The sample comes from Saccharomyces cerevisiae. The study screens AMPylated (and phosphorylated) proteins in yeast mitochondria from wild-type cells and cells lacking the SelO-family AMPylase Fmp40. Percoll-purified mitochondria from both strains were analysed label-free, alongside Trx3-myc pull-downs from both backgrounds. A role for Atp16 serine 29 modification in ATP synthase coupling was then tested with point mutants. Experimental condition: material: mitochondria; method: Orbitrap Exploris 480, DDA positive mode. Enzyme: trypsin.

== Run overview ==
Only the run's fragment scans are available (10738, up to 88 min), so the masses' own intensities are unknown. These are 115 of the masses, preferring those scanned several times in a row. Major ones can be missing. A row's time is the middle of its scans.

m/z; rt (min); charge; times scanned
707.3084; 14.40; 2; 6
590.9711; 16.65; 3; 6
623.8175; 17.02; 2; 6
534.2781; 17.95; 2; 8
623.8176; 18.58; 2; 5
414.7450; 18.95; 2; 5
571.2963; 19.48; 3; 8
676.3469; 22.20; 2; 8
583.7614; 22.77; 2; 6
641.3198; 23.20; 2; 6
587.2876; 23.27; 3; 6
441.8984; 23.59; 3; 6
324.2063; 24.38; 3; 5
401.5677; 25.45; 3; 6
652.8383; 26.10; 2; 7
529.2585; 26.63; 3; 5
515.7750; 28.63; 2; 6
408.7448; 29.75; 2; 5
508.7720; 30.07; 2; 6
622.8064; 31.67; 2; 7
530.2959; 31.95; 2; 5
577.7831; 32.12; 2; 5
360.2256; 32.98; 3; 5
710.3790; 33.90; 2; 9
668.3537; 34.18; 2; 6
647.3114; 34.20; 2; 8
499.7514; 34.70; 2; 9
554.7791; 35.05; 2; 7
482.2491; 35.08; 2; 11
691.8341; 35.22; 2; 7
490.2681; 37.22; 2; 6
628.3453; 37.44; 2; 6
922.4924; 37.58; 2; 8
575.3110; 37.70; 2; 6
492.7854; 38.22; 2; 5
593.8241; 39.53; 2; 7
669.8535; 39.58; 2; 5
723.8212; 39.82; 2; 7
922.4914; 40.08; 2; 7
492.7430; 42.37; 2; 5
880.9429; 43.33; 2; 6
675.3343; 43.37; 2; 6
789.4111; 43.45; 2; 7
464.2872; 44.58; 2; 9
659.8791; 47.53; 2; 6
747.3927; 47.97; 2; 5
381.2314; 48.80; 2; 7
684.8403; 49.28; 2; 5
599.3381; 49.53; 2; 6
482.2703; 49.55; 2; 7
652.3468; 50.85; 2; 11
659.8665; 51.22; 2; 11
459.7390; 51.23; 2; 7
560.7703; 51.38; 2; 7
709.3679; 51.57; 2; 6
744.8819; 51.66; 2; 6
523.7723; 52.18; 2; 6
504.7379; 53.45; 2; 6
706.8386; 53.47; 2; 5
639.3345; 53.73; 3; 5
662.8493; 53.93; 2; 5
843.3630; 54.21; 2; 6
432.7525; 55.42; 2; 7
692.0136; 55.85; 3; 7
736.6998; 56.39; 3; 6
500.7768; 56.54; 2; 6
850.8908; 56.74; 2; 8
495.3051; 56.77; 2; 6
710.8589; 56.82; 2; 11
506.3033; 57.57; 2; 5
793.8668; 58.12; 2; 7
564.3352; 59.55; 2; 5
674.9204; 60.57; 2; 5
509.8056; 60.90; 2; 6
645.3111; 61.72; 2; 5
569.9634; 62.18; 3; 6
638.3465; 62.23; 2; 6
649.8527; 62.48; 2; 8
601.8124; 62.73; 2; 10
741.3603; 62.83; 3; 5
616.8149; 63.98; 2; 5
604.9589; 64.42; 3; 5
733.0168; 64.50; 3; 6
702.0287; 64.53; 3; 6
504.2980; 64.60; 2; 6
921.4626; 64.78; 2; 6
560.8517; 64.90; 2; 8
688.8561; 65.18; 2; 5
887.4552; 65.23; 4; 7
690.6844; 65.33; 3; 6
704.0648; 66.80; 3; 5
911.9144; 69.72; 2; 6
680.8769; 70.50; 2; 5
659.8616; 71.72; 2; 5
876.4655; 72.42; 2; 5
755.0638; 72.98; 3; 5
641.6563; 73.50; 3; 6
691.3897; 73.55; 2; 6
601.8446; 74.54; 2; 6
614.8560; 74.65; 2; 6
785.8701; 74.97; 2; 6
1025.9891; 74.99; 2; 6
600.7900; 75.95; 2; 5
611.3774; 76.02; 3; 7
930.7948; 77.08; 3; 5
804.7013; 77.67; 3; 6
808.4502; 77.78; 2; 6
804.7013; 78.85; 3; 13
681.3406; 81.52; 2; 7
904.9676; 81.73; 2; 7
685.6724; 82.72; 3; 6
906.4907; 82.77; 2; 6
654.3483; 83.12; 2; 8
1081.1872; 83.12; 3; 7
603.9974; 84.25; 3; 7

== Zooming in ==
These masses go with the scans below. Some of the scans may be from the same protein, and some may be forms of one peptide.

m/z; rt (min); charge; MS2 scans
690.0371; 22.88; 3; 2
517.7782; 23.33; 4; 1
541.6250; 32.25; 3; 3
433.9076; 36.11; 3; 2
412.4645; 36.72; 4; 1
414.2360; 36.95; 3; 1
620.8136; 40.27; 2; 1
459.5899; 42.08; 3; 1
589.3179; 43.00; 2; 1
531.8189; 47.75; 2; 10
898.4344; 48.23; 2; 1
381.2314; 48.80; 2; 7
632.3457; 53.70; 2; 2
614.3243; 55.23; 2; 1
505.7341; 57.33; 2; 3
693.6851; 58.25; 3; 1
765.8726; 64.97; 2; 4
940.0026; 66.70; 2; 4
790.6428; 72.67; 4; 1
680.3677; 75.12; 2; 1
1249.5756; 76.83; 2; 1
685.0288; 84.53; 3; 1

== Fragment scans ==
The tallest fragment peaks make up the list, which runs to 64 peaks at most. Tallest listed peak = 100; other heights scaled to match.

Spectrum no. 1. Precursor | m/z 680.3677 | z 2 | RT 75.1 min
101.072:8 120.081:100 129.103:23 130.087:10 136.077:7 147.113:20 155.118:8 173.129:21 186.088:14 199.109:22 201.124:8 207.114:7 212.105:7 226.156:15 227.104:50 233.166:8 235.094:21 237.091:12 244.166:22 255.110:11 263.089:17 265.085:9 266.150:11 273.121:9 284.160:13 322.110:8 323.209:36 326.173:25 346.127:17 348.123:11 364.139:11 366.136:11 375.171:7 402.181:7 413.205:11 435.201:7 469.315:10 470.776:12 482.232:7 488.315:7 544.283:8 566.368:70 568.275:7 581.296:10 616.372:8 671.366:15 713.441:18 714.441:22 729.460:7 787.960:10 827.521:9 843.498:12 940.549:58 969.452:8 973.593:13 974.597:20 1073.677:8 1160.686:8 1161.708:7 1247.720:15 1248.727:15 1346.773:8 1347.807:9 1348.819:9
Peptide: QGSFPNLQDLLK
Confidence: firm
Other contenders: n/a
Source protein: Oxysterol-binding protein homolog 1 (SWH1, P35845)
Interpreted peaks: 147.113 (y1); 488.315 (y4); 616.372 (y5); 729.460 (y6); 843.498 (y7); 940.549 (y8); 470.776 (y8^2); 186.088 (b2); 273.121 (b3); 129.103 (y1-18); 130.087 (y1-17); 255.110 (b3-18); 402.181 (b4-18); 969.452 (b9-18); 101.072 (a1); 671.366 (precursor-18^2); 568.275 (int. PNLQD); 120.081 (F immonium)

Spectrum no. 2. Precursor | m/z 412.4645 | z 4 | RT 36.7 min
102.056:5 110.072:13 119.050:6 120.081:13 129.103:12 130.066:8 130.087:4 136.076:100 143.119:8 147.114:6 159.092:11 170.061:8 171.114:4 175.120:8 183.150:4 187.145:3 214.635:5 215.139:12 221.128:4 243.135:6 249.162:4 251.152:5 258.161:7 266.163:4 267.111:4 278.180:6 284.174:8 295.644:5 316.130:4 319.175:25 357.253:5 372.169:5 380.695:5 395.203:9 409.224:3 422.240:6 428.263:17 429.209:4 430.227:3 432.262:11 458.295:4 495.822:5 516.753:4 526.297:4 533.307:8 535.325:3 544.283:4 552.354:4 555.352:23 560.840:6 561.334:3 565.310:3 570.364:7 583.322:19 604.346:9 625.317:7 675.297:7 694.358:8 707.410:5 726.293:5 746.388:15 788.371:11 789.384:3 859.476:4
Peptide: YAHM[+15.9949]VGLLYGIEHK
Confidence: firm
Other contenders: n/a
Source protein: Small ribosomal subunit protein mS27 (MRP13, P12686)
Interpreted peaks: 147.114 (y1); 284.174 (y2); 526.297 (y4); 583.322 (y5); 746.388 (y6); 859.476 (y7); 372.169 (b3); 675.297 (b6); 129.103 (y1-18); 130.087 (y1-17); 266.163 (y2-18); 395.203 (y3-18); 565.310 (y5-18); 102.056 (E immonium); 110.072 (H immonium); 136.076 (Y immonium)

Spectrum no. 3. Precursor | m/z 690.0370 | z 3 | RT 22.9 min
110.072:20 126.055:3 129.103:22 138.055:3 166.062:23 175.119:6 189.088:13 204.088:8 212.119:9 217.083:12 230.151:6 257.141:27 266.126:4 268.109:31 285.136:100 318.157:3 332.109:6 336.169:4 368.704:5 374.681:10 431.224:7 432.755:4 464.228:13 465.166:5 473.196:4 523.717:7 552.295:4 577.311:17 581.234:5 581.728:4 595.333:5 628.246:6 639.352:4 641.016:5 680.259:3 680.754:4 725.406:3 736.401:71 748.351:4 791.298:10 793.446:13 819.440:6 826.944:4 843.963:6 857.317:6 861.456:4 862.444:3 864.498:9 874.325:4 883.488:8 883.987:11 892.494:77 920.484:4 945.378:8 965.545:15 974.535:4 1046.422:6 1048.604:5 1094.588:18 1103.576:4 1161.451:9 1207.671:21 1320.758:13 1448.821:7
Peptide: FHPTHQIIETKPSTLYR
Confidence: firm
Other contenders: n/a
Source protein: Small ribosomal subunit protein bS1m (MRP51, Q02950)
Interpreted peaks: 175.119 (y1); 639.352 (y5); 736.401 (y6); 368.704 (y6^2); 864.498 (y7); 432.755 (y7^2); 965.545 (y8); 1094.588 (y9); 1207.671 (y10); 1320.758 (y11); 1448.821 (y12); 793.446 (y13^2); 843.963 (y14^2); 892.494 (y15^2); 641.016 (y16^3); 285.136 (b2); 748.351 (b6); 374.681 (b6^2); 431.224 (b7^2); 974.535 (b8); 1103.576 (b9); 595.333 (y10-18^2); 883.488 (y15-18^2); 883.987 (y15-17^2); 257.141 (a2); 189.088 (int. ST); 230.151 (int. TK); 266.126 (int. HQ); 318.157 (int. HPT-18); 336.169 (int. HPT); 464.228 (int. PTHQ); 577.311 (int. PTHQI); 110.072 (H immonium)

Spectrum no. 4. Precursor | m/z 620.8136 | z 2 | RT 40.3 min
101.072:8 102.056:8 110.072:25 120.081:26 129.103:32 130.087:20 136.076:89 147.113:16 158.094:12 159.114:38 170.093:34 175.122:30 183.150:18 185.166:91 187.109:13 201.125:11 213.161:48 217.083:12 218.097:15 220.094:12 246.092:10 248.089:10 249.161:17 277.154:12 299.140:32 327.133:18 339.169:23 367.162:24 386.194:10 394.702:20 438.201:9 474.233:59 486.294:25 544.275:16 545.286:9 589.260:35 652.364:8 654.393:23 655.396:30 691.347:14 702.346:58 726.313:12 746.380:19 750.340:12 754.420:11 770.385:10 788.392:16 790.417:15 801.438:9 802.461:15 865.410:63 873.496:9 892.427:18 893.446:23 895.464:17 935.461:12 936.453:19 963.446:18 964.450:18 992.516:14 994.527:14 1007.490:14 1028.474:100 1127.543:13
Peptide: IVYYLDSPDR
Confidence: firm
Other contenders: n/a
Source protein: NADH-cytochrome b5 reductase 1 (CBR1, P38626)
Interpreted peaks: 175.122 (y1); 474.233 (y4); 589.260 (y5); 702.346 (y6); 865.410 (y7); 1028.474 (y8); 1127.543 (y9); 213.161 (b2); 158.094 (y1-17); 185.166 (a2); 249.161 (int. YL-28); 277.154 (int. YL); 299.140 (int. YY-28); 327.133 (int. YY); 136.076 (Y immonium)

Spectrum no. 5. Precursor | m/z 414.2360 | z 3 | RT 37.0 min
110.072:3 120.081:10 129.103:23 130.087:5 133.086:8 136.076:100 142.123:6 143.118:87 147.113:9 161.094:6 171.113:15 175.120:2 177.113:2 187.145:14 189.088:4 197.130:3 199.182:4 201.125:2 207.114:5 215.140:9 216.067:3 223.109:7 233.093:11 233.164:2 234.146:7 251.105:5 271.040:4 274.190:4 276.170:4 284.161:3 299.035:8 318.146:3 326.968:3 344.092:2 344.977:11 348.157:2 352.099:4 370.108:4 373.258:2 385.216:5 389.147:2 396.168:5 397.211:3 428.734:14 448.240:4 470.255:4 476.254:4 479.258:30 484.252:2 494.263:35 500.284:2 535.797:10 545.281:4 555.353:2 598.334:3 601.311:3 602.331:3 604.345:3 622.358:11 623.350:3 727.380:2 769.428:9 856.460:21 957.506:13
Peptide: GLITSFKPYSK
Confidence: firm
Other contenders: n/a
Source protein: Phenylalanine--tRNA ligase, mitochondrial (MSF1, P08425)
Interpreted peaks: 147.113 (y1); 234.146 (y2); 397.211 (y3); 494.263 (y4); 622.358 (y5); 769.428 (y6); 385.216 (y6^2); 856.460 (y7); 428.734 (y7^2); 957.506 (y8); 479.258 (y8^2); 535.797 (y9^2); 171.113 (b2); 129.103 (y1-18); 130.087 (y1-17); 476.254 (y4-18); 604.345 (y5-18); 470.255 (y8-18^2); 143.118 (a2); 161.094 (int. TS-28); 187.145 (int. IT-28); 189.088 (int. TS); 197.130 (int. IT-18); 215.140 (int. IT); 223.109 (int. YS-28); 233.093 (int. YS-18); 251.105 (int. YS); 276.170 (int. FK); 348.157 (int. PYS); 120.081 (F immonium); 136.076 (Y immonium)

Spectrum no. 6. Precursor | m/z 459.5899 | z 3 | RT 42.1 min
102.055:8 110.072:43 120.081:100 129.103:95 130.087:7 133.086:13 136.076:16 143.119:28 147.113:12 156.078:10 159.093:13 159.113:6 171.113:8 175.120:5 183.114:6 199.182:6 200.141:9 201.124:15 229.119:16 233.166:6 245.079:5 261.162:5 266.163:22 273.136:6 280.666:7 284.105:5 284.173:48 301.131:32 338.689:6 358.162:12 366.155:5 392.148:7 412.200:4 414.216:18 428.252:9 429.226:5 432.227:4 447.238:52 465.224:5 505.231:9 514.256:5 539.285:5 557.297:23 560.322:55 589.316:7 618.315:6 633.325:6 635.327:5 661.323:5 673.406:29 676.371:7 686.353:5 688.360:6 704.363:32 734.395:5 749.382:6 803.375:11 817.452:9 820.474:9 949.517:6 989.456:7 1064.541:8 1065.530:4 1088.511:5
Peptide: AKLDEFLIYHK
Confidence: firm
Other contenders: n/a
Source protein: Small ribosomal subunit protein mS27 (MRP13, P12686)
Interpreted peaks: 147.113 (y1); 284.173 (y2); 447.238 (y3); 560.322 (y4); 280.666 (y4^2); 673.406 (y5); 820.474 (y6); 949.517 (y7); 1064.541 (y8); 589.316 (y9^2); 200.141 (b2); 428.252 (b4); 557.297 (b5); 704.363 (b6); 817.452 (b7); 129.103 (y1-18); 130.087 (y1-17); 266.163 (y2-18); 429.226 (y3-18); 183.114 (b2-17); 539.285 (b5-18); 686.353 (b6-18); 676.371 (a6); 201.124 (int. LD-28); 229.119 (int. LD); 233.166 (int. FL-28); 245.079 (int. DE); 261.162 (int. FL); 273.136 (int. YH-28); 301.131 (int. YH); 358.162 (int. LDE); 392.148 (int. DEF); 414.216 (int. IYH); 505.231 (int. LDEF); 102.055 (E immonium); 110.072 (H immonium); 120.081 (F immonium); 136.076 (Y immonium)

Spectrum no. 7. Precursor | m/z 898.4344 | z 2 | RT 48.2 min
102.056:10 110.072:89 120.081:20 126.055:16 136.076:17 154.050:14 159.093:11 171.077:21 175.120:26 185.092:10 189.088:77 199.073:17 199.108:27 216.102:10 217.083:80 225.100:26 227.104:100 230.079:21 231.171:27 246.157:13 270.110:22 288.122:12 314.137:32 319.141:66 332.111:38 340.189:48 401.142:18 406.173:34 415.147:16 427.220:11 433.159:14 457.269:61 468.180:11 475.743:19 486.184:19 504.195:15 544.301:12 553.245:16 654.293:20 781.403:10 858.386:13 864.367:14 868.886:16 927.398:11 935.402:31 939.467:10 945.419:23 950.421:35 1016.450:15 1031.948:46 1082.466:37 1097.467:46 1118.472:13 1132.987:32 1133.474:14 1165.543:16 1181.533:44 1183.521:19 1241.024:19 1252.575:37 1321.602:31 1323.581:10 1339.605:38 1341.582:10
Peptide: NDGNPQTHAFVASPELV
Confidence: firm
Other contenders: n/a
Source protein: Aconitate hydratase, mitochondrial (ACO1, P19414)
Interpreted peaks: 231.171 (y2); 457.269 (y4); 544.301 (y5); 230.079 (b2); 401.142 (b4); 864.367 (b8); 935.402 (b9); 1082.466 (b10); 1181.533 (b11); 1252.575 (b12); 1339.605 (b13); 1321.602 (b13-18); 314.137 (int. SPE); 340.189 (int. PEL); 427.220 (int. SPEL); 102.056 (E immonium); 110.072 (H immonium); 120.081 (F immonium)

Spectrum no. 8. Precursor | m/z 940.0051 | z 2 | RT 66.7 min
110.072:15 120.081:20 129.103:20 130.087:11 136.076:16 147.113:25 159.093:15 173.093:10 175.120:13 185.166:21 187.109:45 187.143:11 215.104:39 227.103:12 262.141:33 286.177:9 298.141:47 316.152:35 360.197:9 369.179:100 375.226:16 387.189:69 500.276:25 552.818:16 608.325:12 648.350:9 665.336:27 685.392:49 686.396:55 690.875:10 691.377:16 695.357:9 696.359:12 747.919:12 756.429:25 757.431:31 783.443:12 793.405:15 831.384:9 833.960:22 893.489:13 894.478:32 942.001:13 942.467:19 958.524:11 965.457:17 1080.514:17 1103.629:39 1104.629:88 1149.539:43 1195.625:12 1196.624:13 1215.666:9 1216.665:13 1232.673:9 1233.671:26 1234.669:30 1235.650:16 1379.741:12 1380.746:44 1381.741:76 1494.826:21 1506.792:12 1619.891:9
Peptide: DVTAIFEPLHAPNVIDK
Confidence: firm
Other contenders: n/a
Source protein: L-lactate dehydrogenase (cytochrome) (CYB2, P00175)
Interpreted peaks: 147.113 (y1); 262.141 (y2); 375.226 (y3); 685.392 (y6); 756.429 (y7); 893.489 (y8); 1103.629 (y10); 1232.673 (y11); 1379.741 (y12); 215.104 (b2); 316.152 (b3); 387.189 (b4); 500.276 (b5); 129.103 (y1-18); 130.087 (y1-17); 608.325 (y11-17^2); 298.141 (b3-18); 369.179 (b4-18); 187.109 (a2); 173.093 (int. TA); 227.103 (int. EP); 286.177 (int. TAI); 110.072 (H immonium); 120.081 (F immonium)

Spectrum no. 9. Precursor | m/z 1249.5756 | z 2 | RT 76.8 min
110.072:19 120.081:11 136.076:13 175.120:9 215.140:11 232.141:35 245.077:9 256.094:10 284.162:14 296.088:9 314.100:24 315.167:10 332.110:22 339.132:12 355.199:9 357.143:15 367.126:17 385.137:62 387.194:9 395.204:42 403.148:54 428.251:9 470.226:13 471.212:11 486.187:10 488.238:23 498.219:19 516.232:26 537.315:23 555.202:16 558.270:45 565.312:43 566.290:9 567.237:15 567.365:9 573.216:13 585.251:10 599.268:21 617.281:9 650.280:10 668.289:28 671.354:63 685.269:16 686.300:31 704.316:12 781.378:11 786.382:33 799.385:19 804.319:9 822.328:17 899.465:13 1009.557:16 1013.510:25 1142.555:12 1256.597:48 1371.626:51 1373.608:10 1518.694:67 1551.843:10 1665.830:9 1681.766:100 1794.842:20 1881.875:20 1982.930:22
Peptide: EDSAITSIYFDNENLDLYYGR
Confidence: firm
Other contenders: n/a
Source protein: Vacuolar transporter chaperone complex subunit 4 (VTC4, P47075)
Interpreted peaks: 175.120 (y1); 232.141 (y2); 395.204 (y3); 558.270 (y4); 671.354 (y5); 786.382 (y6); 899.465 (y7); 1013.510 (y8); 1142.555 (y9); 1256.597 (y10); 1371.626 (y11); 1518.694 (y12); 1681.766 (y13); 1794.842 (y14); 1881.875 (y15); 1982.930 (y16); 245.077 (b2); 332.110 (b3); 403.148 (b4); 516.232 (b5); 617.281 (b6); 704.316 (b7); 314.100 (b3-18); 385.137 (b4-18); 498.219 (b5-18); 599.268 (b6-18); 686.300 (b7-18); 799.385 (b8-18); 488.238 (a5); 215.140 (int. IT); 120.081 (F immonium); 136.076 (Y immonium)

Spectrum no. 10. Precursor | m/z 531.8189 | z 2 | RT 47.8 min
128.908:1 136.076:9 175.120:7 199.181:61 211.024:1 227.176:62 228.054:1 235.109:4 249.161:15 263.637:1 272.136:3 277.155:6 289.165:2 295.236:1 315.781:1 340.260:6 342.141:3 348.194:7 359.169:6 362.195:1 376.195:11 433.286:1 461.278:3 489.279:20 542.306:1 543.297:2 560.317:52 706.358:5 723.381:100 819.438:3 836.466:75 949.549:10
Peptide: unknown

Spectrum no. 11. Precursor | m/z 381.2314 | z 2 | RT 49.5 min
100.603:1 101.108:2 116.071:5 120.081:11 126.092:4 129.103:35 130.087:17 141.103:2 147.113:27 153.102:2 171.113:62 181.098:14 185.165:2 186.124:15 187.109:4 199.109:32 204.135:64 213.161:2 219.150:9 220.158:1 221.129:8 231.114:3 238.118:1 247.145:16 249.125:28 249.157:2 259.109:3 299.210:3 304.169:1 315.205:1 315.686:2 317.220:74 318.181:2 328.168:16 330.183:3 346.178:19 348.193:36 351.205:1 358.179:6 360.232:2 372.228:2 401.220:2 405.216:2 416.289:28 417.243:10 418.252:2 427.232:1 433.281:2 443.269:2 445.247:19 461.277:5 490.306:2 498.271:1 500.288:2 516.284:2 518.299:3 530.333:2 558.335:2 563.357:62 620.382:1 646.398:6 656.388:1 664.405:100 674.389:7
Peptide: VFTIPGK
Confidence: tentative
Other contenders: FVLTPGK (tentative)
Different peptides fit this precursor.
Source protein: MAL-activator protein (MAL33, A6ZKJ5), if the peptide is right
Interpreted peaks, taking the likeliest candidate: 147.113 (y1); 204.135 (y2); 247.145 (b2); 348.193 (b3); 461.277 (b4); 558.335 (b5); 129.103 (y1-18); 130.087 (y1-17); 186.124 (y2-18); 187.109 (y2-17); 249.157 (y5-18^2); 330.183 (b3-18); 443.269 (b4-18); 219.150 (a2); 433.281 (a4); 530.333 (a5); 372.228 (precursor-18^2); 101.108 (K immonium); 120.081 (F immonium)

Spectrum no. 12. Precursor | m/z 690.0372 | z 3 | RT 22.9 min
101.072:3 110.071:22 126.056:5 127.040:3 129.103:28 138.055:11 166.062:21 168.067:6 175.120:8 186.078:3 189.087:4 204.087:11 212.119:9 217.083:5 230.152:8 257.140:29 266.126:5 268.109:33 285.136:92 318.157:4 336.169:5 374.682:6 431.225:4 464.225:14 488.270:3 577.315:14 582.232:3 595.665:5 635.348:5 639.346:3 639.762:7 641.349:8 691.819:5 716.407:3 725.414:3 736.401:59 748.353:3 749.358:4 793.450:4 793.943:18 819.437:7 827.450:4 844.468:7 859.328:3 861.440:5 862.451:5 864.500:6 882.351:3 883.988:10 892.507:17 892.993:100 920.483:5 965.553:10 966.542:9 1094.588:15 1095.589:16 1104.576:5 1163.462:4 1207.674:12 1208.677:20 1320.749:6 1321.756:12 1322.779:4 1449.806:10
The same precursor as scan 3 and at about the same time. Shared peaks include scan 3's y5, y6, y7, y8, y9, y10, y11 and y13^2.
Peptide: FHPTHQIIETKPSTLYR
Confidence: firm
Other contenders: n/a
Source protein: Small ribosomal subunit protein bS1m (MRP51, Q02950)
Interpreted peaks: 175.120 (y1); 639.346 (y5); 736.401 (y6); 864.500 (y7); 965.553 (y8); 1094.588 (y9); 1207.674 (y10); 1320.749 (y11); 793.450 (y13^2); 285.136 (b2); 748.353 (b6); 374.682 (b6^2); 861.440 (b7); 431.225 (b7^2); 716.407 (y12-17^2); 883.988 (y15-17^2); 257.140 (a2); 318.157 (int. HPT-18); 336.169 (int. HPT); 464.225 (int. PTHQ); 577.315 (int. PTHQI); 101.072 (Q immonium); 110.071 (H immonium); 1095.589 (y9+i)

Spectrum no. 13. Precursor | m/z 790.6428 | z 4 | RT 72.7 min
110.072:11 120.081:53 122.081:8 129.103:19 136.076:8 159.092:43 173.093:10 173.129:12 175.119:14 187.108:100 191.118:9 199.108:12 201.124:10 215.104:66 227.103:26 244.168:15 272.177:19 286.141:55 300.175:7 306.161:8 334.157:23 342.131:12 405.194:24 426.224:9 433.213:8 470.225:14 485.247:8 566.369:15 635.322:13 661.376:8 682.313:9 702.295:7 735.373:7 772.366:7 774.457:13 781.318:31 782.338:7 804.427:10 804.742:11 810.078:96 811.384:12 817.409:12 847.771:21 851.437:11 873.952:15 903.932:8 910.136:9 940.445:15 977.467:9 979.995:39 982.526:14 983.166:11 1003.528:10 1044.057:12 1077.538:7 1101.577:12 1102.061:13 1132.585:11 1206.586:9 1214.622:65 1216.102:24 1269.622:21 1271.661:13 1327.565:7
Peptide: DVAFWLPEDKPDIHQVHENDLMEIIR
Confidence: firm
Other contenders: n/a
Source protein: Phenylalanine--tRNA ligase, mitochondrial (MSF1, P08425)
Interpreted peaks: 175.119 (y1); 661.376 (y5); 774.457 (y6); 1003.528 (y8); 1132.585 (y9); 1269.622 (y10); 635.322 (y10^2); 817.409 (y13^2); 873.952 (y14^2); 979.995 (y16^2); 1044.057 (y17^2); 1214.622 (y20^2); 810.078 (y20^3); 847.771 (y21^3); 215.104 (b2); 286.141 (b3); 433.213 (b4); 940.445 (b8-18); 187.108 (a2); 199.108 (int. PE-28); 227.103 (int. PE); 272.177 (int. WL-28); 300.175 (int. WL); 306.161 (int. FW-28); 334.157 (int. FW); 342.131 (int. PED); 405.194 (int. AFW); 470.225 (int. PEDK); 682.313 (int. PEDKPD); 110.072 (H immonium); 120.081 (F immonium); 159.092 (W immonium)

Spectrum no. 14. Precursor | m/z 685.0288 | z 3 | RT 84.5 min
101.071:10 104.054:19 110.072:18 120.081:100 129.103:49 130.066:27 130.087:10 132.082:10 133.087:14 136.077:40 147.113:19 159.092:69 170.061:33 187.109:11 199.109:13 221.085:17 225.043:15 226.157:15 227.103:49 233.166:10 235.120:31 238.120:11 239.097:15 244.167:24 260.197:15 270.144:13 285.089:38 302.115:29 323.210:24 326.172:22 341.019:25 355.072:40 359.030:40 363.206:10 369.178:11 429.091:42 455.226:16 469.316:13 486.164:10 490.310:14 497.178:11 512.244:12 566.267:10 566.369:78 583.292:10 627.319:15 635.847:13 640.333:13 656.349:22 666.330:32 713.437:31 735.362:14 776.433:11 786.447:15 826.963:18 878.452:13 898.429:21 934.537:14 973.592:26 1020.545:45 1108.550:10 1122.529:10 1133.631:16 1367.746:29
Peptide: WDVTALPHIGSTVADMVIK
Confidence: firm
Other contenders: n/a
Source protein: Putative 2-hydroxyacid dehydrogenase YPL113C (YPL113C, Q02961)
Interpreted peaks: 147.113 (y1); 260.197 (y2); 490.310 (y4); 1020.545 (y10); 1133.631 (y11); 635.847 (y12^2); 1367.746 (y13); 776.433 (y15^2); 826.963 (y16^2); 302.115 (b2); 129.103 (y1-18); 130.087 (y1-17); 104.054 (M immonium); 110.072 (H immonium); 159.092 (W immonium)

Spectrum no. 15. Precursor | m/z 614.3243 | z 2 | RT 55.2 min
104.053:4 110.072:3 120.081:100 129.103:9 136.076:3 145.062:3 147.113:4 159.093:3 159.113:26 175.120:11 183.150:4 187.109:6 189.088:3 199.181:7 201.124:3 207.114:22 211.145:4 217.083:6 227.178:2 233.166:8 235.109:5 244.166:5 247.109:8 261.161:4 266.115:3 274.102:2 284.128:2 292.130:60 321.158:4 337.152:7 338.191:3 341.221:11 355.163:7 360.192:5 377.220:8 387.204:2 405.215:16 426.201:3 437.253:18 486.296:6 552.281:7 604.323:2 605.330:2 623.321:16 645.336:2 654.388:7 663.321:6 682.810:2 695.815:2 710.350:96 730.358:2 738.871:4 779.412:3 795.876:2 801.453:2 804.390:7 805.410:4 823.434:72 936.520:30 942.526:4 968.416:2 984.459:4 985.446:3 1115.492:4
Peptide: SGFLISADVYR
Confidence: firm
Other contenders: n/a
Source protein: Phenylalanine--tRNA ligase, mitochondrial (MSF1, P08425)
Interpreted peaks: 175.120 (y1); 437.253 (y3); 552.281 (y4); 623.321 (y5); 710.350 (y6); 823.434 (y7); 936.520 (y8); 145.062 (b2); 292.130 (b3); 405.215 (b4); 605.330 (b6); 321.158 (y2-17); 387.204 (b4-18); 377.220 (a4); 199.181 (int. LI-28); 201.124 (int. IS); 227.178 (int. LI); 233.166 (int. FL-28); 261.161 (int. FL); 120.081 (F immonium); 136.076 (Y immonium)

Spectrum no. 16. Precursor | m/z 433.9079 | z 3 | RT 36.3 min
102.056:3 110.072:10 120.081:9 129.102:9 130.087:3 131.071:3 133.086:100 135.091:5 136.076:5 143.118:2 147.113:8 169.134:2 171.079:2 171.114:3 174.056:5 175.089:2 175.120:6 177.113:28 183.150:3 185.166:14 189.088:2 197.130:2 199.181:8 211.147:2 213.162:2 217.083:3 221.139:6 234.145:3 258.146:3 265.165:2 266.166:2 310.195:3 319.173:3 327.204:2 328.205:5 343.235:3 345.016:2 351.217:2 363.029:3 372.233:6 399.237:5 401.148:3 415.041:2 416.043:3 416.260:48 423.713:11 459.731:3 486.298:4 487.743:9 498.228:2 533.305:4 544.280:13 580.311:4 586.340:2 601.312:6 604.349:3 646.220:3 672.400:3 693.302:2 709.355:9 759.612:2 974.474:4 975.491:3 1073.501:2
Peptide: IVIDVNDPLSSK
Confidence: speculative
Other contenders: n/a
Source protein: Inorganic pyrophosphatase, mitochondrial (PPA2, P28239), if the peptide is right
Interpreted peaks: 147.113 (y1); 234.145 (y2); 974.474 (y9); 487.743 (y9^2); 544.280 (y10^2); 213.162 (b2); 129.102 (y1-18); 130.087 (y1-17); 185.166 (a2)

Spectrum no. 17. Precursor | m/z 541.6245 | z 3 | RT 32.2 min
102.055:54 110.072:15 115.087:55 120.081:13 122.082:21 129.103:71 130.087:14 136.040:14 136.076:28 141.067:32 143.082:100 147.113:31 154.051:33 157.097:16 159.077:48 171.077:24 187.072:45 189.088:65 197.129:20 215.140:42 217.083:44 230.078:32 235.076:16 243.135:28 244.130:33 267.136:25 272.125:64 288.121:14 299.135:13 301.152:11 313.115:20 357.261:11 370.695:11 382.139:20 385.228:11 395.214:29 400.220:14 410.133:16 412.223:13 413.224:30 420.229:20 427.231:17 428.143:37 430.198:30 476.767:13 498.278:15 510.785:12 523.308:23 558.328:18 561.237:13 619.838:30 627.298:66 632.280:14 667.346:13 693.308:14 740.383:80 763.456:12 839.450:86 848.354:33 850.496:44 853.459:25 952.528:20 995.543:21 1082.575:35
Peptide: AAEIGVSGVVLSNHGGR
Confidence: firm
Other contenders: n/a
Source protein: L-lactate dehydrogenase (cytochrome) (CYB2, P00175)
Interpreted peaks: 627.298 (y6); 740.383 (y7); 370.695 (y7^2); 839.450 (y8); 420.229 (y8^2); 995.543 (y10); 498.278 (y10^2); 1082.575 (y11); 619.838 (y13^2); 143.082 (b2); 272.125 (b3); 667.346 (b8-18); 115.087 (a2); 244.130 (a3); 301.152 (int. GVSG); 102.055 (E immonium); 110.072 (H immonium)

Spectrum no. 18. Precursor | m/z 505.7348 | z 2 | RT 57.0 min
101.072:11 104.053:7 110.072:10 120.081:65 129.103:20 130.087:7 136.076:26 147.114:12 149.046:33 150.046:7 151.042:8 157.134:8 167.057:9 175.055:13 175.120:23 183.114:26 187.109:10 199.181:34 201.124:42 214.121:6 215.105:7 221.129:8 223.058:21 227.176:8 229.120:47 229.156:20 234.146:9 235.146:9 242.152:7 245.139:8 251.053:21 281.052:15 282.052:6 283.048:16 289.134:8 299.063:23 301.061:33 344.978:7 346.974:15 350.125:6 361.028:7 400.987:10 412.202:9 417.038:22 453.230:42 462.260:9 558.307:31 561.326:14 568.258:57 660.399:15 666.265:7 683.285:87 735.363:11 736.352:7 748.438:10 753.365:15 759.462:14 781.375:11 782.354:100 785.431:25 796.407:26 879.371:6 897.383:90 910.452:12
Peptide: LDVDDFMR
Confidence: firm
Other contenders: n/a
Source protein: Carnitine O-acetyltransferase, mitochondrial (CAT2, P32796)
Interpreted peaks: 175.120 (y1); 453.230 (y3); 568.258 (y4); 683.285 (y5); 782.354 (y6); 897.383 (y7); 229.120 (b2); 289.134 (y2-17); 666.265 (y5-17); 879.371 (y7-18); 201.124 (a2); 187.109 (int. DV-28); 215.105 (int. DV); 104.053 (M immonium); 120.081 (F immonium)

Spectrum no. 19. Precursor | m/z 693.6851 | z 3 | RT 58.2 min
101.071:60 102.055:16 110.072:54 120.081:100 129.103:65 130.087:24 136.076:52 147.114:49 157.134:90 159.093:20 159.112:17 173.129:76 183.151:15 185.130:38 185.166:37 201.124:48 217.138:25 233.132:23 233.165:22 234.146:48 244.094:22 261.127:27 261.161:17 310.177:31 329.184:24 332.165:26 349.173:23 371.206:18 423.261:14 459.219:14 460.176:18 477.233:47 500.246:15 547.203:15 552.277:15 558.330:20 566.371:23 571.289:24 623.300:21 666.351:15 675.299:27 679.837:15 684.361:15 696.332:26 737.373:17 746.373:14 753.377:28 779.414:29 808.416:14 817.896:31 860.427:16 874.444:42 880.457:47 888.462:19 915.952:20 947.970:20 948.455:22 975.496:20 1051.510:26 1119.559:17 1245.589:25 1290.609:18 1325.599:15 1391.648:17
Peptide: SLQFLVTGNGSSGFLAEHSK
Confidence: firm
Other contenders: n/a
Source protein: Carnitine O-acetyltransferase, mitochondrial (CAT2, P32796)
Interpreted peaks: 147.114 (y1); 234.146 (y2); 371.206 (y3); 500.246 (y4); 571.289 (y5); 684.361 (y6); 888.462 (y8); 975.496 (y9); 1119.559 (y11); 1290.609 (y13); 1391.648 (y14); 696.332 (y14^2); 201.124 (b2); 329.184 (b3); 129.103 (y1-18); 130.087 (y1-17); 666.351 (y6-18); 459.219 (b4-17); 173.129 (a2); 101.071 (Q immonium); 102.055 (E immonium); 110.072 (H immonium); 120.081 (F immonium)

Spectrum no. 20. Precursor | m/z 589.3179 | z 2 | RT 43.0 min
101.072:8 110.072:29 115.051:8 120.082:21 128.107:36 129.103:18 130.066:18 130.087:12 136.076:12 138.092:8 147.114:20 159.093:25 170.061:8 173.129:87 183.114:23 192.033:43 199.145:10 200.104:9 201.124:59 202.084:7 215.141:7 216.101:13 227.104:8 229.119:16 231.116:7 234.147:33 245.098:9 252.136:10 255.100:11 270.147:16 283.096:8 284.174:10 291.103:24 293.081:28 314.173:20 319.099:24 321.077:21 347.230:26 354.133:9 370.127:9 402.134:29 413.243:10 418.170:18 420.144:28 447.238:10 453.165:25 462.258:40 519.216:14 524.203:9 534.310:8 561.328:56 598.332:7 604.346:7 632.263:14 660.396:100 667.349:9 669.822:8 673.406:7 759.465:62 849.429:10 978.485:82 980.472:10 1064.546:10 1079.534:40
Compared with scan 6, the neutral mass is about 199.13 Da lighter. The peaks in common include scan 6's y1, y2, y3, y5 and y8. Moved by the same mass: scan 6's b4 to 229.119 (b2 here).
Peptide: LDEFLIYHK
Confidence: good
Other contenders: n/a
Source protein: Small ribosomal subunit protein mS27 (MRP13, P12686)
Interpreted peaks: 147.114 (y1); 284.174 (y2); 447.238 (y3); 673.406 (y5); 1064.546 (y8); 229.119 (b2); 129.103 (y1-18); 130.087 (y1-17); 201.124 (a2); 110.072 (H immonium); 120.082 (F immonium); 136.076 (Y immonium)

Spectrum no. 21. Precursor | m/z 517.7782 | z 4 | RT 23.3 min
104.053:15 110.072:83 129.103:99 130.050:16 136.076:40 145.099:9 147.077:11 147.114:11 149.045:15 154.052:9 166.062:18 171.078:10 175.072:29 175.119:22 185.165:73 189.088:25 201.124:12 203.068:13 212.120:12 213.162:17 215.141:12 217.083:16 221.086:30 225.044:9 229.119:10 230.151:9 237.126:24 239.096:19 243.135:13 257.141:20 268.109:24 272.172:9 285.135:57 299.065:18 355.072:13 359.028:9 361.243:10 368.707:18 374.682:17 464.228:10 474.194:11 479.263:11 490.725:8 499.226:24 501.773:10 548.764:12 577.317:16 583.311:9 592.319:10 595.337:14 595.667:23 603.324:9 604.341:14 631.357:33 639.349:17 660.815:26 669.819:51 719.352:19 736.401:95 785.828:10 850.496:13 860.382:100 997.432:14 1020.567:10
Same neutral mass as scan 3, at another charge and at about the same time. Shared peaks include scan 3's b2, b6^2, y1, y5, y6 and y6^2.
Peptide: FHPTHQIIETKPSTLYR
Confidence: good
Other contenders: n/a
Source protein: Small ribosomal subunit protein bS1m (MRP51, Q02950)
Interpreted peaks: 175.119 (y1); 639.349 (y5); 736.401 (y6); 368.707 (y6^2); 604.341 (y10^2); 595.337 (y15^3); 285.135 (b2); 374.682 (b6^2); 257.141 (a2); 464.228 (int. PTHQ); 110.072 (H immonium); 136.076 (Y immonium); 595.667 (y15^3+i)

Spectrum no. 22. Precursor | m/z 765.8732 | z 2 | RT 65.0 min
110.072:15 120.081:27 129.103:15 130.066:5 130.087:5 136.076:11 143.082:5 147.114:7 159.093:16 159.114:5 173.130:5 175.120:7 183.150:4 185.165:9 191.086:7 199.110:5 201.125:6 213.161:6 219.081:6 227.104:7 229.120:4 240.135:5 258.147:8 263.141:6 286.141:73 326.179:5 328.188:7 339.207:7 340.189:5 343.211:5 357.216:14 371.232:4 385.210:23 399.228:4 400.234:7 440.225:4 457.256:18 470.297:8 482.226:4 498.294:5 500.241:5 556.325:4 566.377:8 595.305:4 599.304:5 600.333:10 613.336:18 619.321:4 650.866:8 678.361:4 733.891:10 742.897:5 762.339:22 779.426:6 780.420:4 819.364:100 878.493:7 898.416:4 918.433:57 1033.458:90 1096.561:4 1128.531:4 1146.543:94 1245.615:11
Peptide: GDLVLDVGC[+45.9877]GVGGPAR
Confidence: firm
Other contenders: n/a
Source protein: Sterol 24-C-methyltransferase ERG6 (ERG6, P25087)
Interpreted peaks: 175.120 (y1); 343.211 (y3); 400.234 (y4); 457.256 (y5); 556.325 (y6); 762.339 (y8); 819.364 (y9); 918.433 (y10); 1033.458 (y11); 1146.543 (y12); 1245.615 (y13); 286.141 (b3); 385.210 (b4); 498.294 (b5); 440.225 (y5-17); 1128.531 (y12-18); 595.305 (b6-18); 258.147 (a3); 357.216 (a4); 470.297 (a5); 185.165 (int. LV-28); 201.125 (int. DL-28); 213.161 (int. LV); 229.120 (int. DL); 328.188 (int. DLV)

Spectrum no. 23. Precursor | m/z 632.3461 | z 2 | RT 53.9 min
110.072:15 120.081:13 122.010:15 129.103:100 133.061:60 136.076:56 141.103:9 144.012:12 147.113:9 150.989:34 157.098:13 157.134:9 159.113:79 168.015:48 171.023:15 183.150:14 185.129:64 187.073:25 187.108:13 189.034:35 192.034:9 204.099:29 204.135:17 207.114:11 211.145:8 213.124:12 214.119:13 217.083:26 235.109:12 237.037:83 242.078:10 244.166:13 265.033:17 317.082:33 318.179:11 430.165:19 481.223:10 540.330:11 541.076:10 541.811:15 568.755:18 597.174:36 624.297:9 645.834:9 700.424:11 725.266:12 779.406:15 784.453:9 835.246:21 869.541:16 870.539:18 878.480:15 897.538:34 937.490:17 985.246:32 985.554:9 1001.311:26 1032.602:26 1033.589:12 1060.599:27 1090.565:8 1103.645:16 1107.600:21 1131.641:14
Peptide: GVGLGRPFLYAN
Confidence: firm
Other contenders: n/a
Source protein: L-lactate dehydrogenase (cytochrome) (CYB2, P00175)
Interpreted peaks: 133.061 (y1); 204.099 (y2); 937.490 (y8); 1107.600 (y10); 157.098 (b2); 214.119 (b3); 540.330 (b6); 784.453 (b8); 897.538 (b9); 1060.599 (b10); 1131.641 (b11); 187.073 (y2-17); 1090.565 (y10-17); 129.103 (a2); 869.541 (a9); 1032.602 (a10); 1103.645 (a11); 120.081 (F immonium); 136.076 (Y immonium); 870.539 (a9+i)

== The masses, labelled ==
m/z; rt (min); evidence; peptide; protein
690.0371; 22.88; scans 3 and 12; FHPTHQIIETKPSTLYR; MRP51
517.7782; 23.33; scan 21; FHPTHQIIETKPSTLYR; MRP51
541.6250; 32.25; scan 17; AAEIGVSGVVLSNHGGR; CYB2
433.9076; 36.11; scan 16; IVIDVNDPLSSK (only a guess); PPA2, if the peptide is right
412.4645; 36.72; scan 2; YAHM[+15.9949]VGLLYGIEHK; MRP13
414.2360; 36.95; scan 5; GLITSFKPYSK; MSF1
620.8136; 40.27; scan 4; IVYYLDSPDR; CBR1
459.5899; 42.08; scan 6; AKLDEFLIYHK; MRP13
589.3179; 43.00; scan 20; LDEFLIYHK; MRP13
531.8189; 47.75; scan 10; not assigned; -
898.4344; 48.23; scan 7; NDGNPQTHAFVASPELV; ACO1
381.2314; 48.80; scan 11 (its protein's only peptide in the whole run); VFTIPGK (uncertain); MAL33, if the peptide is right (rests on one peptide)
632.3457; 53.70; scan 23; GVGLGRPFLYAN; CYB2
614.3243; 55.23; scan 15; SGFLISADVYR; MSF1
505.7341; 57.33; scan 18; LDVDDFMR; CAT2
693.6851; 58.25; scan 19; SLQFLVTGNGSSGFLAEHSK; CAT2
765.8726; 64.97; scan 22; GDLVLDVGC[+45.9877]GVGGPAR; ERG6
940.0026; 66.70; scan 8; DVTAIFEPLHAPNVIDK; CYB2
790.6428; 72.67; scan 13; DVAFWLPEDKPDIHQVHENDLMEIIR; MSF1
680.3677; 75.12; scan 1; QGSFPNLQDLLK; SWH1
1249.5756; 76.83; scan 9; EDSAITSIYFDNENLDLYYGR; VTC4
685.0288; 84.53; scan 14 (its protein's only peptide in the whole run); WDVTALPHIGSTVADMVIK; YPL113C (rests on one peptide)

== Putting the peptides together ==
- Scans 2, 6 and 20: 3 peptides of Small ribosomal subunit protein mS27 (MRP13, P12686). These scans cover residues 46-56 and 156-169 of its 339 residues.
- Scans 5, 13 and 15: 3 peptides of Phenylalanine--tRNA ligase, mitochondrial (MSF1, P08425). These scans cover residues 145-155, 363-373 and 380-405 of its 469 residues.
- Scans 8, 17 and 23: 3 peptides of L-lactate dehydrogenase (cytochrome) (CYB2, P00175). These scans cover residues 137-153, 440-456 and 508-519 of its 591 residues.
- Scans 18 and 19: 2 peptides of Carnitine O-acetyltransferase, mitochondrial (CAT2, P32796). These scans cover residues 361-380 and 400-407 of its 670 residues.